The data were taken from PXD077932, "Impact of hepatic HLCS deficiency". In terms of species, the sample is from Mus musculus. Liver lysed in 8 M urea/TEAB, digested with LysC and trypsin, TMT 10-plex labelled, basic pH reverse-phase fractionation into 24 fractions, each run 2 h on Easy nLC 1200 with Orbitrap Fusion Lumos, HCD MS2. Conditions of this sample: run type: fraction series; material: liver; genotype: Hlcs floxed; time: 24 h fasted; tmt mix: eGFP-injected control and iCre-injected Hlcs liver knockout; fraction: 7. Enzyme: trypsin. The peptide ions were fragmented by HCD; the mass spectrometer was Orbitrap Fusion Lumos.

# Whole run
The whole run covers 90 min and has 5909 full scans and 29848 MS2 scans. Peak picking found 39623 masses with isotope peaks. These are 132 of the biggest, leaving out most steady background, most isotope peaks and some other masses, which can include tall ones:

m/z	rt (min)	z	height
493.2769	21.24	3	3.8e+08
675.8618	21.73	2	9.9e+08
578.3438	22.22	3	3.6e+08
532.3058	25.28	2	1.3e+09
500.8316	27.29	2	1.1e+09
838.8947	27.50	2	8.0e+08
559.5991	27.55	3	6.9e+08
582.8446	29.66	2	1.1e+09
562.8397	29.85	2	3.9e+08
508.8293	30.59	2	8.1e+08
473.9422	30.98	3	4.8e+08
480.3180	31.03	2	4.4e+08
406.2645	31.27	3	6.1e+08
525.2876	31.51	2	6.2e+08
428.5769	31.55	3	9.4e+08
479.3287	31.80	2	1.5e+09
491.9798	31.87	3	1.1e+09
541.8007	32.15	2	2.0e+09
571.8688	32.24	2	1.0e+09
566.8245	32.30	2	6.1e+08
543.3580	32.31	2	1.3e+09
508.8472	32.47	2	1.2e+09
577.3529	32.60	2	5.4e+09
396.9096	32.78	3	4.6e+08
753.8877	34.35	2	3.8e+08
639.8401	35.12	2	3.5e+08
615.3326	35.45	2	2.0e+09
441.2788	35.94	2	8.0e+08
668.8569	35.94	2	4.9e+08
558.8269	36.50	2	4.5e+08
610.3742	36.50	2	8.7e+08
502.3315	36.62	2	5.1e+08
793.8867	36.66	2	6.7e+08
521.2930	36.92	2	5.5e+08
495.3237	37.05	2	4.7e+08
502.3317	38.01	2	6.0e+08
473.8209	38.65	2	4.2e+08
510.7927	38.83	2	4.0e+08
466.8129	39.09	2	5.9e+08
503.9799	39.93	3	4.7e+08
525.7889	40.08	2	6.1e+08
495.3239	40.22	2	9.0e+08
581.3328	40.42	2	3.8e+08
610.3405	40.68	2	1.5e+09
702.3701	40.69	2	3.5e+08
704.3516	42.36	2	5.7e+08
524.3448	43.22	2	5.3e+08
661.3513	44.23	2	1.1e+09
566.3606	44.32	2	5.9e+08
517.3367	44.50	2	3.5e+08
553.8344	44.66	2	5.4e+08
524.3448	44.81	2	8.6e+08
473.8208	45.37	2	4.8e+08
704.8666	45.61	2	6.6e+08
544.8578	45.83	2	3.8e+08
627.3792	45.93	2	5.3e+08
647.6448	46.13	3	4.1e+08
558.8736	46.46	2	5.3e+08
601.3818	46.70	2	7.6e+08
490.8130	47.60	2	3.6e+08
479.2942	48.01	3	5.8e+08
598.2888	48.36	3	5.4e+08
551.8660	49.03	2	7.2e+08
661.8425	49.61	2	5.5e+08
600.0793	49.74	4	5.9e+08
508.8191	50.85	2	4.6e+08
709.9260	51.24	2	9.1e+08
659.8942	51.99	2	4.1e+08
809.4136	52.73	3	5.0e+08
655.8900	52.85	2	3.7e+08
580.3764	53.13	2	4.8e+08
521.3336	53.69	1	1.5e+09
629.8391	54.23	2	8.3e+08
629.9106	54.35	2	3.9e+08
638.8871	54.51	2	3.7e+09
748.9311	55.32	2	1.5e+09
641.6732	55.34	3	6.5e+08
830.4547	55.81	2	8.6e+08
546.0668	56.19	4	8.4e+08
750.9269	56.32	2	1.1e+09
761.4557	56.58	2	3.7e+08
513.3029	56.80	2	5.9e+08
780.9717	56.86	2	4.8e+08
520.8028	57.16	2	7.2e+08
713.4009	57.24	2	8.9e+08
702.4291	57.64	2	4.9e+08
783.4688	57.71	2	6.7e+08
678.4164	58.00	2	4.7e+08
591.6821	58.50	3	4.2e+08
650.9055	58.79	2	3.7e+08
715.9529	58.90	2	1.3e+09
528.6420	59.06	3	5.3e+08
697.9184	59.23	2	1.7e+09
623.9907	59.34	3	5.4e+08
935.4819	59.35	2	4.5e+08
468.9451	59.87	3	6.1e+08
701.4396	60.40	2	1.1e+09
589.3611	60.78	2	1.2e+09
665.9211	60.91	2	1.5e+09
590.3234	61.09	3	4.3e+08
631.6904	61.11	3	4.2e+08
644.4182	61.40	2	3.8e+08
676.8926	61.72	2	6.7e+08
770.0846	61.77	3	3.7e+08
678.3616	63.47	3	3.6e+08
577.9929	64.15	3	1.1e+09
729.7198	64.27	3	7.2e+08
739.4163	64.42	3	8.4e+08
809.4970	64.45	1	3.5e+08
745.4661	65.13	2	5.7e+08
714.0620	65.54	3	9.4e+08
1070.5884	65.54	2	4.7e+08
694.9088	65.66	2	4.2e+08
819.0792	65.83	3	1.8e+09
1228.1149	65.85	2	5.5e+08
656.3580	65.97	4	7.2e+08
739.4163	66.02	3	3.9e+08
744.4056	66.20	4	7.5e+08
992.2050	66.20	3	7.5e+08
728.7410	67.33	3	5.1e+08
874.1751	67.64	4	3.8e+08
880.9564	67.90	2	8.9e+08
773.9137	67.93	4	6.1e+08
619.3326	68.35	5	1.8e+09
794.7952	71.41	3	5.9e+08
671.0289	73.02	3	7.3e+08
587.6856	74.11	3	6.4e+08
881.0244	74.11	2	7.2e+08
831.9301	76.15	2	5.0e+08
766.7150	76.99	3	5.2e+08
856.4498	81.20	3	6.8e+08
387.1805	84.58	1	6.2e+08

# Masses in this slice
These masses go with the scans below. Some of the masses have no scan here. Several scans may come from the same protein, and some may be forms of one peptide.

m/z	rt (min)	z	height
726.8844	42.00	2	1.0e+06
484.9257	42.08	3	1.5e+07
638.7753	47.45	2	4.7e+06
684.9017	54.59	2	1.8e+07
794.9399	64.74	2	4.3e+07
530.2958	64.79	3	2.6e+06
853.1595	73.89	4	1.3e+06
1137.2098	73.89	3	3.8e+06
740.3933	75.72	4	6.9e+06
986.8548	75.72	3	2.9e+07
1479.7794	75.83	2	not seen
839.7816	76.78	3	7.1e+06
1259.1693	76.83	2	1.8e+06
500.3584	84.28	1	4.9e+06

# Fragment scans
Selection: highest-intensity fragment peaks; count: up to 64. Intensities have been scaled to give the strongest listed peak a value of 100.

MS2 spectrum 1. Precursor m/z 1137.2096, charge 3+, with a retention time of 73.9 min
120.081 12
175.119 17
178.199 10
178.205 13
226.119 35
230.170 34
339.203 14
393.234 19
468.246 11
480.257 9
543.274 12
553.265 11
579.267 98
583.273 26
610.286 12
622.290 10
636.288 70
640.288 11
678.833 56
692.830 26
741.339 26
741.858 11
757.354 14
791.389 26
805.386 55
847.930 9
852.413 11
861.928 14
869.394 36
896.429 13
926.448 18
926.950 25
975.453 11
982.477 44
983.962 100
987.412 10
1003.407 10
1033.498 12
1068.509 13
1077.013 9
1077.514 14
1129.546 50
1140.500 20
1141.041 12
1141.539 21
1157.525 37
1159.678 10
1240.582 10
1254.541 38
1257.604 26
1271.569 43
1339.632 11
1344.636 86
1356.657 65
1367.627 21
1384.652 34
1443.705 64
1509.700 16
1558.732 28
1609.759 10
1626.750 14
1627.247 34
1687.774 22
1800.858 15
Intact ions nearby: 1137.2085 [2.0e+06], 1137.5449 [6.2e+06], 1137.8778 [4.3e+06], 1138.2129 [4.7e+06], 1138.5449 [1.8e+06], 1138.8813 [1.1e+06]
Shortlist:
1. [TMT6plex]-YC[Carbamidomethyl]GFREDNIPQLEDVSQFLQTC[Carbamidomethyl]TGFR: firm
Source protein: Phenylalanine-4-hydroxylase (Pah, P16331)
Peak assignments:
  120.081 imm. F
  175.119 y1
  226.119 int. PQ
  230.170 whole tag
  339.203 int. IPQ
  393.234 b1
  468.246 int. PQLE
  480.257 y4
  553.265 b2
  579.267 b7²⁺
  583.273 int. PQLED
  610.286 b3
  636.288 b8²⁺
  640.288 y5
  692.830 b9²⁺
  741.339 y6
  757.354 b4
  805.386 b11²⁺
  861.928 b12²⁺
  869.394 y7
  896.429 b5-NH3
  926.448 b13²⁺
  926.950 b13²⁺+i
  975.453 b14-NH3²⁺
  982.477 y8
  983.962 b14²⁺
  1033.498 b15²⁺
  1068.509 b16-NH3²⁺
  1077.013 b16²⁺
  1077.514 b16²⁺+i
  1129.546 y9
  1140.500 b7-NH3
  1141.041 b17²⁺
  1141.539 b17²⁺+i
  1157.525 b7
  1240.582 y10-NH3
  1254.541 b8-NH3
  1257.604 y10
  1271.569 b8
  1344.636 y11
  1356.657 a9
  1367.627 b9-NH3
  1384.652 b9
  1443.705 y12
  1558.732 y13
  1609.759 b11
  1687.774 y14
  1800.858 y15

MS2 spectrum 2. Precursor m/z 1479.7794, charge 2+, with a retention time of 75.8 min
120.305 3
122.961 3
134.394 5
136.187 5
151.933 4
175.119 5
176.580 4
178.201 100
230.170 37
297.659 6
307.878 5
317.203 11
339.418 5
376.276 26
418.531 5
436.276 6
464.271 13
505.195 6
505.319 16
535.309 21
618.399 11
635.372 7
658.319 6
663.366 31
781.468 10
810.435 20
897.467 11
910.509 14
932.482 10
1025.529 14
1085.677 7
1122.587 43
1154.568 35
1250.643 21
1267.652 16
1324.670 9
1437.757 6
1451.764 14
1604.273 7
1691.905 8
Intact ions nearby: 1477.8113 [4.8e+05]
Shortlist:
1. [TMT6plex]-SFAQFSQEIGLASLGAPDEYIEK[TMT6plex]: firm
Source protein: Phenylalanine-4-hydroxylase (Pah, P16331)
Peak assignments:
  230.170 whole tag
  317.203 b1
  376.276 y1
  436.276 a2
  464.271 b2
  505.195 int. PDEY
  505.319 y2
  535.309 b3
  618.399 y3
  635.372 a4
  663.366 b4
  781.468 y4
  810.435 b5
  897.467 b6
  910.509 y5
  1025.529 b7
  1122.587 y7
  1154.568 b8
  1250.643 y9
  1267.652 b9
  1324.670 b10
  1437.757 b11
  1691.905 y14

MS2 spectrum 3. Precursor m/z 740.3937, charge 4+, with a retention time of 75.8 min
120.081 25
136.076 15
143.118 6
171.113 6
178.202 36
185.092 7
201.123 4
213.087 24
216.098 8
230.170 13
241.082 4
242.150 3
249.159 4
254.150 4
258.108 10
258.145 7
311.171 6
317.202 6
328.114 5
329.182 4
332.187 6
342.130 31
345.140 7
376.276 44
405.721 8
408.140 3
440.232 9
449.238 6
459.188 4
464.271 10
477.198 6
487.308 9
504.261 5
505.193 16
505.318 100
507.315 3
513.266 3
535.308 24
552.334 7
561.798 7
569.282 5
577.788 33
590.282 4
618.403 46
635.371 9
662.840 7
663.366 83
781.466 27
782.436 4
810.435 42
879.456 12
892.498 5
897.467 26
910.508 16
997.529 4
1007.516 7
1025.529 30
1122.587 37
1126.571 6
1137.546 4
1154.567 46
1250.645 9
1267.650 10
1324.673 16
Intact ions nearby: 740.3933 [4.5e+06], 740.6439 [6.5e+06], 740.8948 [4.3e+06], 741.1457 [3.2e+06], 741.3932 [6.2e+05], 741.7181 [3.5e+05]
Same neutral mass as scan 2, at another charge and at about the same time. Shared peaks include scan 2's b10, y1, y2, y3, y4, y5, y7 and y9.
Shortlist:
1. [TMT6plex]-SFAQFSQEIGLASLGAPDEYIEK[TMT6plex]: firm
Source protein: Phenylalanine-4-hydroxylase (Pah, P16331)
Peak assignments:
  120.081 imm. F
  136.076 imm. Y
  143.118 int. IG-CO
  171.113 int. IG
  185.092 int. PD-CO
  201.123 int. SL
  213.087 int. PD
  216.098 int. SQ
  230.170 whole tag
  242.150 int. GLA
  258.108 int. QE
  258.145 int. SLG
  317.202 b1
  329.182 int. GLAS
  342.130 int. PDE
  345.140 int. SQE
  376.276 y1
  408.140 int. DEY
  464.271 b2
  487.308 y2-H2O
  504.261 y6-H2O²⁺
  505.193 int. PDEY
  505.318 y2
  507.315 a3
  513.266 y6²⁺
  535.308 b3
  561.798 y7²⁺
  618.403 y3
  635.371 a4
  663.366 b4
  781.466 y4
  782.436 a5
  810.435 b5
  879.456 b6-H2O
  892.498 y5-H2O
  897.467 b6
  910.508 y5
  997.529 a7
  1007.516 b7-H2O
  1025.529 b7
  1122.587 y7
  1126.571 a8
  1137.546 b8-NH3
  1154.567 b8
  1250.645 y9
  1267.650 b9
  1324.673 b10

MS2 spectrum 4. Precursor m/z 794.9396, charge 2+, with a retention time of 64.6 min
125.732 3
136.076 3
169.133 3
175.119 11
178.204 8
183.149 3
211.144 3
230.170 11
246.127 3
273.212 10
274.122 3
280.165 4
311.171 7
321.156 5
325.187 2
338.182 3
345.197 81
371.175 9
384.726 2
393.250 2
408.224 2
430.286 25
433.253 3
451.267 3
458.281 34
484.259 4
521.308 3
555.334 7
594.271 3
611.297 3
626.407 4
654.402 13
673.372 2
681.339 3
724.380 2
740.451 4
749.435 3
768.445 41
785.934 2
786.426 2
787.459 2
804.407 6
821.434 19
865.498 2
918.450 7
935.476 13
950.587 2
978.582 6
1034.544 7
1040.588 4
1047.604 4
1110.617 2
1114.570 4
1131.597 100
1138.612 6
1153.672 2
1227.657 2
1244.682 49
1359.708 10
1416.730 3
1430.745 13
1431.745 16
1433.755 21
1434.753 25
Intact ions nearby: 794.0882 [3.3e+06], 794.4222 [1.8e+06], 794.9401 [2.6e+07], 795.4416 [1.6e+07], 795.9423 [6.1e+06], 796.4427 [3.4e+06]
Shortlist:
1. [TMT6plex]-DIPVNPLC[Carbamidomethyl]IYR: firm
Source protein: Antithrombin-III (Serpinc1, P32261)
Peak assignments:
  136.076 imm. Y
  175.119 y1
  183.149 int. IP-CO
  211.144 int. IP
  230.170 whole tag
  246.127 int. LC[Carbamidomethyl]-CO
  274.122 int. LC[Carbamidomethyl]
  311.171 int. PVN
  321.156 y2-NH3
  325.187 int. NPL
  338.182 y2
  345.197 b1
  371.175 int. PLC[Carbamidomethyl]
  408.224 int. PVNP
  430.286 a2
  433.253 y3-H2O
  451.267 y3
  458.281 b2
  484.259 int. PLC[Carbamidomethyl]I
  521.308 int. PVNPL
  555.334 b3
  594.271 y4-NH3
  611.297 y4
  626.407 a4
  654.402 b4
  681.339 int. PVNPLC[Carbamidomethyl]
  724.380 y5
  740.451 a5
  768.445 b5
  785.934 precursor-H2O²⁺
  786.426 precursor-NH3²⁺
  804.407 y6-NH3
  821.434 y6
  865.498 b6
  918.450 y7-NH3
  935.476 y7
  950.587 a7
  978.582 b7
  1034.544 y8
  1110.617 a8
  1114.570 y9-NH3
  1131.597 y9
  1138.612 b8
  1227.657 y10-NH3
  1244.682 y10

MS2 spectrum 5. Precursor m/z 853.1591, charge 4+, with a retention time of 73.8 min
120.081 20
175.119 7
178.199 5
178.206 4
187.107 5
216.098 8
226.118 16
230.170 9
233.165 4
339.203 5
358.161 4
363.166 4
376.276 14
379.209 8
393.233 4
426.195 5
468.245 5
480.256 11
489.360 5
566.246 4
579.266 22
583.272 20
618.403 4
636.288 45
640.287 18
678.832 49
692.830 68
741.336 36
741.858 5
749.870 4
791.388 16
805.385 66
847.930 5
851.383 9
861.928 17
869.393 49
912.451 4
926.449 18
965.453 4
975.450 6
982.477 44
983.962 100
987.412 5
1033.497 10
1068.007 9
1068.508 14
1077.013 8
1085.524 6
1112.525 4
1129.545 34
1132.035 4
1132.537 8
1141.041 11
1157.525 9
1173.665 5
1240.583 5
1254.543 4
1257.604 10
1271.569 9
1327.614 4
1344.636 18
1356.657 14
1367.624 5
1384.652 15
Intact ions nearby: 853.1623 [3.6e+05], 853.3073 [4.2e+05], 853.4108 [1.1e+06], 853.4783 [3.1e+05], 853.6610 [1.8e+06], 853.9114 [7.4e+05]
The same neutral mass as scan 1, in a different charge state and at about the same time. Shared peaks include scan 1's y4, y5, y6, y7, y8, y9, y10 and y11.
Shortlist:
1. [TMT6plex]-YC[Carbamidomethyl]GFREDNIPQLEDVSQFLQTC[Carbamidomethyl]TGFR: firm
Source protein: Phenylalanine-4-hydroxylase (Pah, P16331)
Peak assignments:
  120.081 imm. F
  175.119 y1
  187.107 int. VS
  216.098 int. SQ
  226.118 int. PQ
  230.170 whole tag
  339.203 int. IPQ
  358.161 int. LED
  363.166 int. SQF
  379.209 y3
  393.233 b1
  426.195 y7-H2O²⁺
  468.245 int. PQLE
  480.256 y4
  579.266 b7²⁺
  583.272 int. PQLED
  636.288 b8²⁺
  640.287 y5
  692.830 b9²⁺
  741.336 y6
  805.385 b11²⁺
  851.383 y7-H2O
  861.928 b12²⁺
  869.393 y7
  926.449 b13²⁺
  965.453 y8-NH3
  975.450 b14-NH3²⁺
  982.477 y8
  983.962 b14²⁺
  1033.497 b15²⁺
  1068.007 b16-H2O²⁺
  1068.508 b16-NH3²⁺
  1077.013 b16²⁺
  1112.525 y9-NH3
  1129.545 y9
  1132.035 b17-H2O²⁺
  1132.537 b17-NH3²⁺
  1141.041 b17²⁺
  1157.525 b7
  1240.583 y10-NH3
  1254.543 b8-NH3
  1257.604 y10
  1271.569 b8
  1327.614 y11-NH3
  1344.636 y11
  1356.657 a9
  1367.624 b9-NH3
  1384.652 b9

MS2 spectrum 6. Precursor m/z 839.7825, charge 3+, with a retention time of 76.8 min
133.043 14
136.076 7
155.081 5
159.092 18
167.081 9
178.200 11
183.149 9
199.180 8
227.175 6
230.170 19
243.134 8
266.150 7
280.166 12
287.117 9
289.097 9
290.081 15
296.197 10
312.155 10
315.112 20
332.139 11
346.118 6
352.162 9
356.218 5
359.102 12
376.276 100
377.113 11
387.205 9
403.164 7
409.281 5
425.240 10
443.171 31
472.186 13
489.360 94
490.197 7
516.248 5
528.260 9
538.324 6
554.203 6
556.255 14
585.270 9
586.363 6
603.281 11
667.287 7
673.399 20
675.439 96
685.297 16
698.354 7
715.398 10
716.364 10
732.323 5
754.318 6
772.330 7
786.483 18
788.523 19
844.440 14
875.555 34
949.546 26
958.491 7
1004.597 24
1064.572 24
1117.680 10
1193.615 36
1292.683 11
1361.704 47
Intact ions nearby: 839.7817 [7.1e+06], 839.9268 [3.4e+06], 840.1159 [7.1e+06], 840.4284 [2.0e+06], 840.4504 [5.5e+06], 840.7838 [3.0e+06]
Shortlist:
1. LLC[Carbamidomethyl]ESLLEPGC[Carbamidomethyl]QLESLWIK[TMT6plex]: firm
Source protein: Ribonuclease inhibitor (Rnh1, Q91VI7)
Peak assignments:
  133.043 imm. C(cam)
  155.081 int. PG
  159.092 imm. W
  199.180 a2
  227.175 b2
  230.170 whole tag
  243.134 int. LE
  289.097 int. C[Carbamidomethyl]Q
  290.081 int. C[Carbamidomethyl]E
  315.112 int. PGC[Carbamidomethyl]
  346.118 int. GC[Carbamidomethyl]Q
  356.218 int. LLE
  359.102 int. C[Carbamidomethyl]ES-H2O
  376.276 y1
  377.113 int. C[Carbamidomethyl]ES
  387.205 b3
  403.164 int. LC[Carbamidomethyl]E
  443.171 int. PGC[Carbamidomethyl]Q
  489.360 y2
  490.197 int. LC[Carbamidomethyl]ES
  516.248 b4
  556.255 int. PGC[Carbamidomethyl]QL
  585.270 b5-H2O
  603.281 b5
  675.439 y3
  685.297 int. PGC[Carbamidomethyl]QLE
  698.354 b6-H2O
  716.364 b6
  788.523 y4
  875.555 y5
  958.491 b8
  1004.597 y6
  1117.680 y7
  1193.615 y18-H2O²⁺

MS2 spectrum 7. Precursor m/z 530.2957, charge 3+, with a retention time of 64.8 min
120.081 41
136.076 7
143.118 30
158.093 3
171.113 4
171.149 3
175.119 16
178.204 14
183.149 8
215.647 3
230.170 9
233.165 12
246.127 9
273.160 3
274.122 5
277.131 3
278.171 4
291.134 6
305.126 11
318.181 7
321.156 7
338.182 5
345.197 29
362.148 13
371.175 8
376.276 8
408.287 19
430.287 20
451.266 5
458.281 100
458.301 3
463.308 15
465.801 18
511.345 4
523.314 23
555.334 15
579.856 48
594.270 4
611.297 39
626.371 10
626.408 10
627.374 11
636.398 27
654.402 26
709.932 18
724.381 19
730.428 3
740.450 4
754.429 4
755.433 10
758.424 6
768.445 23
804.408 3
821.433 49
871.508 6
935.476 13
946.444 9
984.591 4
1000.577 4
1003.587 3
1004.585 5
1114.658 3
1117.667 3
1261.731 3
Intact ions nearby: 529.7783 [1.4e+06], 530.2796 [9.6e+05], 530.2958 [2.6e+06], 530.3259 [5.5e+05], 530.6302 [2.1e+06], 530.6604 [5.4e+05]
Same neutral mass as scan 4, in a different charge state and at about the same time. Shared peaks include scan 4's b5, y1, y2, y3, y4, y5, y6 and y7.
Shortlist:
1. [TMT6plex]-DIPVNPLC[Carbamidomethyl]IYR: firm
Source protein: Antithrombin-III (Serpinc1, P32261)
Peak assignments:
  136.076 imm. Y
  158.093 y1-NH3
  175.119 y1
  230.170 whole tag
  246.127 int. LC[Carbamidomethyl]-CO
  274.122 int. LC[Carbamidomethyl]
  321.156 y2-NH3
  338.182 y2
  345.197 b1
  371.175 int. PLC[Carbamidomethyl]
  430.287 a2
  451.266 y3
  458.281 b2
  555.334 b3
  594.270 y4-NH3
  611.297 y4
  626.408 a4
  636.398 b4-H2O
  654.402 b4
  724.381 y5
  740.450 a5
  768.445 b5
  804.408 y6-NH3
  821.433 y6
  935.476 y7

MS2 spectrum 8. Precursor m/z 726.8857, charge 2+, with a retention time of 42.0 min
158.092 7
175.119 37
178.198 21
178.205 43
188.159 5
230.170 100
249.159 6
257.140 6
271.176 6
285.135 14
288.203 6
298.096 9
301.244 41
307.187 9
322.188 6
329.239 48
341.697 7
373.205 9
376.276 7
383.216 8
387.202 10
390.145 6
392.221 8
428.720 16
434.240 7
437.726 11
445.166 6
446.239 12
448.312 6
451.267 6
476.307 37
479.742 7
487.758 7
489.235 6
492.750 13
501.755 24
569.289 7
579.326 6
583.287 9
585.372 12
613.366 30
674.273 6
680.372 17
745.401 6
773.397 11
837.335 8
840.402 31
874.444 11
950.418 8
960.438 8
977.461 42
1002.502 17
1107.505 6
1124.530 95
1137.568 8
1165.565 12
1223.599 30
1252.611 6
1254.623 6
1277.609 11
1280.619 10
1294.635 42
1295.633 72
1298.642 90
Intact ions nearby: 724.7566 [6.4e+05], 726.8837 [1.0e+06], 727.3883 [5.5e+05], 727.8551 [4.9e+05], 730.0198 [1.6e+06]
Shortlist:
1. [TMT6plex]-VFHC[Carbamidomethyl]TQYIR: firm
Source protein: Phenylalanine-4-hydroxylase (Pah, P16331)
Peak assignments:
  158.092 y1-NH3
  175.119 y1
  230.170 whole tag
  257.140 int. FH-CO
  271.176 y2-NH3
  285.135 int. FH
  288.203 y2
  298.096 int. HC[Carbamidomethyl]
  301.244 a1
  329.239 b1
  387.202 b4²⁺
  390.145 int. C[Carbamidomethyl]TQ
  428.720 b5-H2O²⁺
  434.240 y3-NH3
  437.726 b5²⁺
  445.166 int. FHC[Carbamidomethyl]
  448.312 a2
  451.267 y3
  476.307 b2
  489.235 y7²⁺
  492.750 b6-H2O²⁺
  501.755 b6²⁺
  579.326 y4
  583.287 b7²⁺
  585.372 a3
  613.366 b3
  680.372 y5
  745.401 a4
  773.397 b4
  840.402 y6
  874.444 b5
  960.438 y7-NH3
  977.461 y7
  1002.502 b6
  1107.505 y8-NH3
  1124.530 y8
  1137.568 a7
  1165.565 b7

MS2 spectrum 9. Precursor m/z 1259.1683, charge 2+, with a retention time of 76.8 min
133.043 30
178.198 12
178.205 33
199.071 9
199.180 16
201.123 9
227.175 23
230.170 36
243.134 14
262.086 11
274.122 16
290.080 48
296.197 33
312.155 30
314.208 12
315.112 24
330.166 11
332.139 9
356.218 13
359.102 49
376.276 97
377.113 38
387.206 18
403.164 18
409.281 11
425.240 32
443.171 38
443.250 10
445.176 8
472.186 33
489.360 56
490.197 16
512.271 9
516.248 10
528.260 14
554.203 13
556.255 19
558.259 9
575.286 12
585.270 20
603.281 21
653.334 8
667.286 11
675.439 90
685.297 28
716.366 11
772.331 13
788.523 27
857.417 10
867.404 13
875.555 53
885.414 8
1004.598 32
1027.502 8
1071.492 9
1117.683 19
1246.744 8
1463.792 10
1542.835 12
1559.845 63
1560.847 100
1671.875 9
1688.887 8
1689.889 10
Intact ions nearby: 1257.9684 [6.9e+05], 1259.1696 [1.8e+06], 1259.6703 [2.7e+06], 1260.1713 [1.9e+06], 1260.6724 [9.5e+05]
The same neutral mass as scan 6, in a different charge state and at about the same time. The peaks in common include that scan's b6, y1, y2, y3, y4, y5, y6 and y7.
Shortlist:
1. LLC[Carbamidomethyl]ESLLEPGC[Carbamidomethyl]QLESLWIK[TMT6plex]: firm
Source protein: Ribonuclease inhibitor (Rnh1, Q91VI7)
Peak assignments:
  133.043 imm. C(cam)
  199.180 a2
  227.175 b2
  230.170 whole tag
  296.197 int. SLL-H2O
  312.155 int. ESL-H2O
  314.208 int. SLL
  315.112 int. PGC[Carbamidomethyl]
  330.166 int. ESL
  356.218 int. LLE
  359.102 int. C[Carbamidomethyl]ES-H2O
  376.276 y1
  377.113 int. C[Carbamidomethyl]ES
  387.206 b3
  403.164 int. LC[Carbamidomethyl]E
  443.171 int. PGC[Carbamidomethyl]Q
  443.250 int. ESLL
  489.360 y2
  490.197 int. LC[Carbamidomethyl]ES
  516.248 b4
  556.255 int. PGC[Carbamidomethyl]QL
  575.286 a5
  585.270 b5-H2O
  603.281 b5
  675.439 y3
  685.297 int. PGC[Carbamidomethyl]QLE
  716.366 b6
  788.523 y4
  875.555 y5
  1004.598 y6
  1117.683 y7
  1559.845 y11
  1560.847 y11+i
  1671.875 y12-NH3
  1688.887 y12
  1689.889 y12+i

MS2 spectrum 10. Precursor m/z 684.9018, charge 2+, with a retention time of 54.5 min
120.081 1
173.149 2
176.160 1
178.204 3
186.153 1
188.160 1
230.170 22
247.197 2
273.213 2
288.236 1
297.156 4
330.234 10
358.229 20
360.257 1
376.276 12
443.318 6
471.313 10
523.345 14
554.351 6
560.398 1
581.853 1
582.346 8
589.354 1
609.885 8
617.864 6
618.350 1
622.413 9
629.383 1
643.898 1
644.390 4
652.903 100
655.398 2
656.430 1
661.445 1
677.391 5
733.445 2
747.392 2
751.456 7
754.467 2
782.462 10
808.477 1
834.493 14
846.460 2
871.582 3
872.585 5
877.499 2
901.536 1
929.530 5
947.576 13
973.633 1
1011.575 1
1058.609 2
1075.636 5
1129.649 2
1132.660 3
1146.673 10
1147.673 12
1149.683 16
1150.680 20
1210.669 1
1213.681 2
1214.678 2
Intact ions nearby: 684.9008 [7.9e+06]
Shortlist:
1. [TMT6plex]-QLM[Oxidation]EVFK[TMT6plex]: firm
Source protein: Antithrombin-III (Serpinc1, P32261)
Peak assignments:
  120.081 imm. F
  230.170 whole tag
  330.234 a1
  358.229 b1
  376.276 y1
  443.318 a2
  471.313 b2
  523.345 y2
  554.351 b3-CH4SO
  618.350 b3
  622.413 y3
  652.903 precursor-CH4SO²⁺
  733.445 y4-H2O
  747.392 b4
  751.456 y4
  782.462 b5-CH4SO
  834.493 y5-CH4SO
  846.460 b5
  929.530 b6-CH4SO
  947.576 y6-CH4SO
  1011.575 y6

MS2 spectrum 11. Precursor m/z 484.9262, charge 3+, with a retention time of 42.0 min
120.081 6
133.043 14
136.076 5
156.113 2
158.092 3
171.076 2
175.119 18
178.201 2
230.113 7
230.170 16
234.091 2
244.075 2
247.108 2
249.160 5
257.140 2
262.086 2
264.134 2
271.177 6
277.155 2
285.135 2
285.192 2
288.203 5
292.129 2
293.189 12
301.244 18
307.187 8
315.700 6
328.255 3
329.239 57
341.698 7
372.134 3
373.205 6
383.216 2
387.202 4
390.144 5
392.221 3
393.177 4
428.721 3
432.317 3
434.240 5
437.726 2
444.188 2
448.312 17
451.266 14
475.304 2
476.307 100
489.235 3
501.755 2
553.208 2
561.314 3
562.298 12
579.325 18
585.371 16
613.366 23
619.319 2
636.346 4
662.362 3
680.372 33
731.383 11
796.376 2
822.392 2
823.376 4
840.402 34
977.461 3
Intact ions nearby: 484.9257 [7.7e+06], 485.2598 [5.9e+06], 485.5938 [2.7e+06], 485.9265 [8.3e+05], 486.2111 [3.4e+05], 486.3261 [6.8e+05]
Same neutral mass as scan 8, in a different charge state and at about the same time. Recurring here: scan 8's y1, y2, y3, y4, y5, y6, y7 and y7²⁺.
Shortlist:
1. [TMT6plex]-VFHC[Carbamidomethyl]TQYIR: firm
Source protein: Phenylalanine-4-hydroxylase (Pah, P16331)
Peak assignments:
  120.081 imm. F
  133.043 imm. C(cam)
  136.076 imm. Y
  158.092 y1-NH3
  175.119 y1
  230.113 int. TQ
  230.170 whole tag
  234.091 int. C[Carbamidomethyl]T-CO
  244.075 int. C[Carbamidomethyl]T-H2O
  249.160 int. YI-CO
  257.140 int. FH-CO
  262.086 int. C[Carbamidomethyl]T
  264.134 int. QY-CO
  271.177 y2-NH3
  277.155 int. YI
  285.135 int. FH
  288.203 y2
  292.129 int. QY
  301.244 a1
  307.187 b3²⁺
  329.239 b1
  372.134 int. C[Carbamidomethyl]TQ-H2O
  387.202 b4²⁺
  390.144 int. C[Carbamidomethyl]TQ
  393.177 int. TQY
  428.721 b5-H2O²⁺
  434.240 y3-NH3
  437.726 b5²⁺
  448.312 a2
  451.266 y3
  476.307 b2
  489.235 y7²⁺
  501.755 b6²⁺
  553.208 int. C[Carbamidomethyl]TQY
  561.314 y4-H2O
  562.298 y4-NH3
  579.325 y4
  585.371 a3
  613.366 b3
  662.362 y5-H2O
  680.372 y5
  822.392 y6-H2O
  823.376 y6-NH3
  840.402 y6
  977.461 y7

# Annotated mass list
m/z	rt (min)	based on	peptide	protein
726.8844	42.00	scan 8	[TMT6plex]-VFHC[Carbamidomethyl]TQYIR	Pah
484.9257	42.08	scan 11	[TMT6plex]-VFHC[Carbamidomethyl]TQYIR	Pah
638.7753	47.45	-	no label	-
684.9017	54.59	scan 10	[TMT6plex]-QLM[Oxidation]EVFK[TMT6plex]	Serpinc1
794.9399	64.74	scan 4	[TMT6plex]-DIPVNPLC[Carbamidomethyl]IYR	Serpinc1
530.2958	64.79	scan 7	[TMT6plex]-DIPVNPLC[Carbamidomethyl]IYR	Serpinc1
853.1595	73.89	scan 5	[TMT6plex]-YC[Carbamidomethyl]GFREDNIPQLEDVSQFLQTC[Carbamidomethyl]TGFR	Pah
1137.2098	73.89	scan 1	[TMT6plex]-YC[Carbamidomethyl]GFREDNIPQLEDVSQFLQTC[Carbamidomethyl]TGFR	Pah
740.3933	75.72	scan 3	[TMT6plex]-SFAQFSQEIGLASLGAPDEYIEK[TMT6plex]	Pah
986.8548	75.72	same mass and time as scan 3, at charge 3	[TMT6plex]-SFAQFSQEIGLASLGAPDEYIEK[TMT6plex]	Pah
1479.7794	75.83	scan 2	[TMT6plex]-SFAQFSQEIGLASLGAPDEYIEK[TMT6plex]	Pah
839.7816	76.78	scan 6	LLC[Carbamidomethyl]ESLLEPGC[Carbamidomethyl]QLESLWIK[TMT6plex]	Rnh1
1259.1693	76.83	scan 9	LLC[Carbamidomethyl]ESLLEPGC[Carbamidomethyl]QLESLWIK[TMT6plex]	Rnh1
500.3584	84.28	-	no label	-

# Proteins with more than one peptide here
- Scans 1, 2, 3, 5, 8 and 11: 3 peptides of Phenylalanine-4-hydroxylase (Pah, P16331). These scans cover residues 216-241, 262-270 and 298-320 of its 453 residues.
- Scans 4, 7 and 10: 2 peptides of Antithrombin-III (Serpinc1, P32261). These scans cover residues 47-57 and 134-140 of its 465 residues.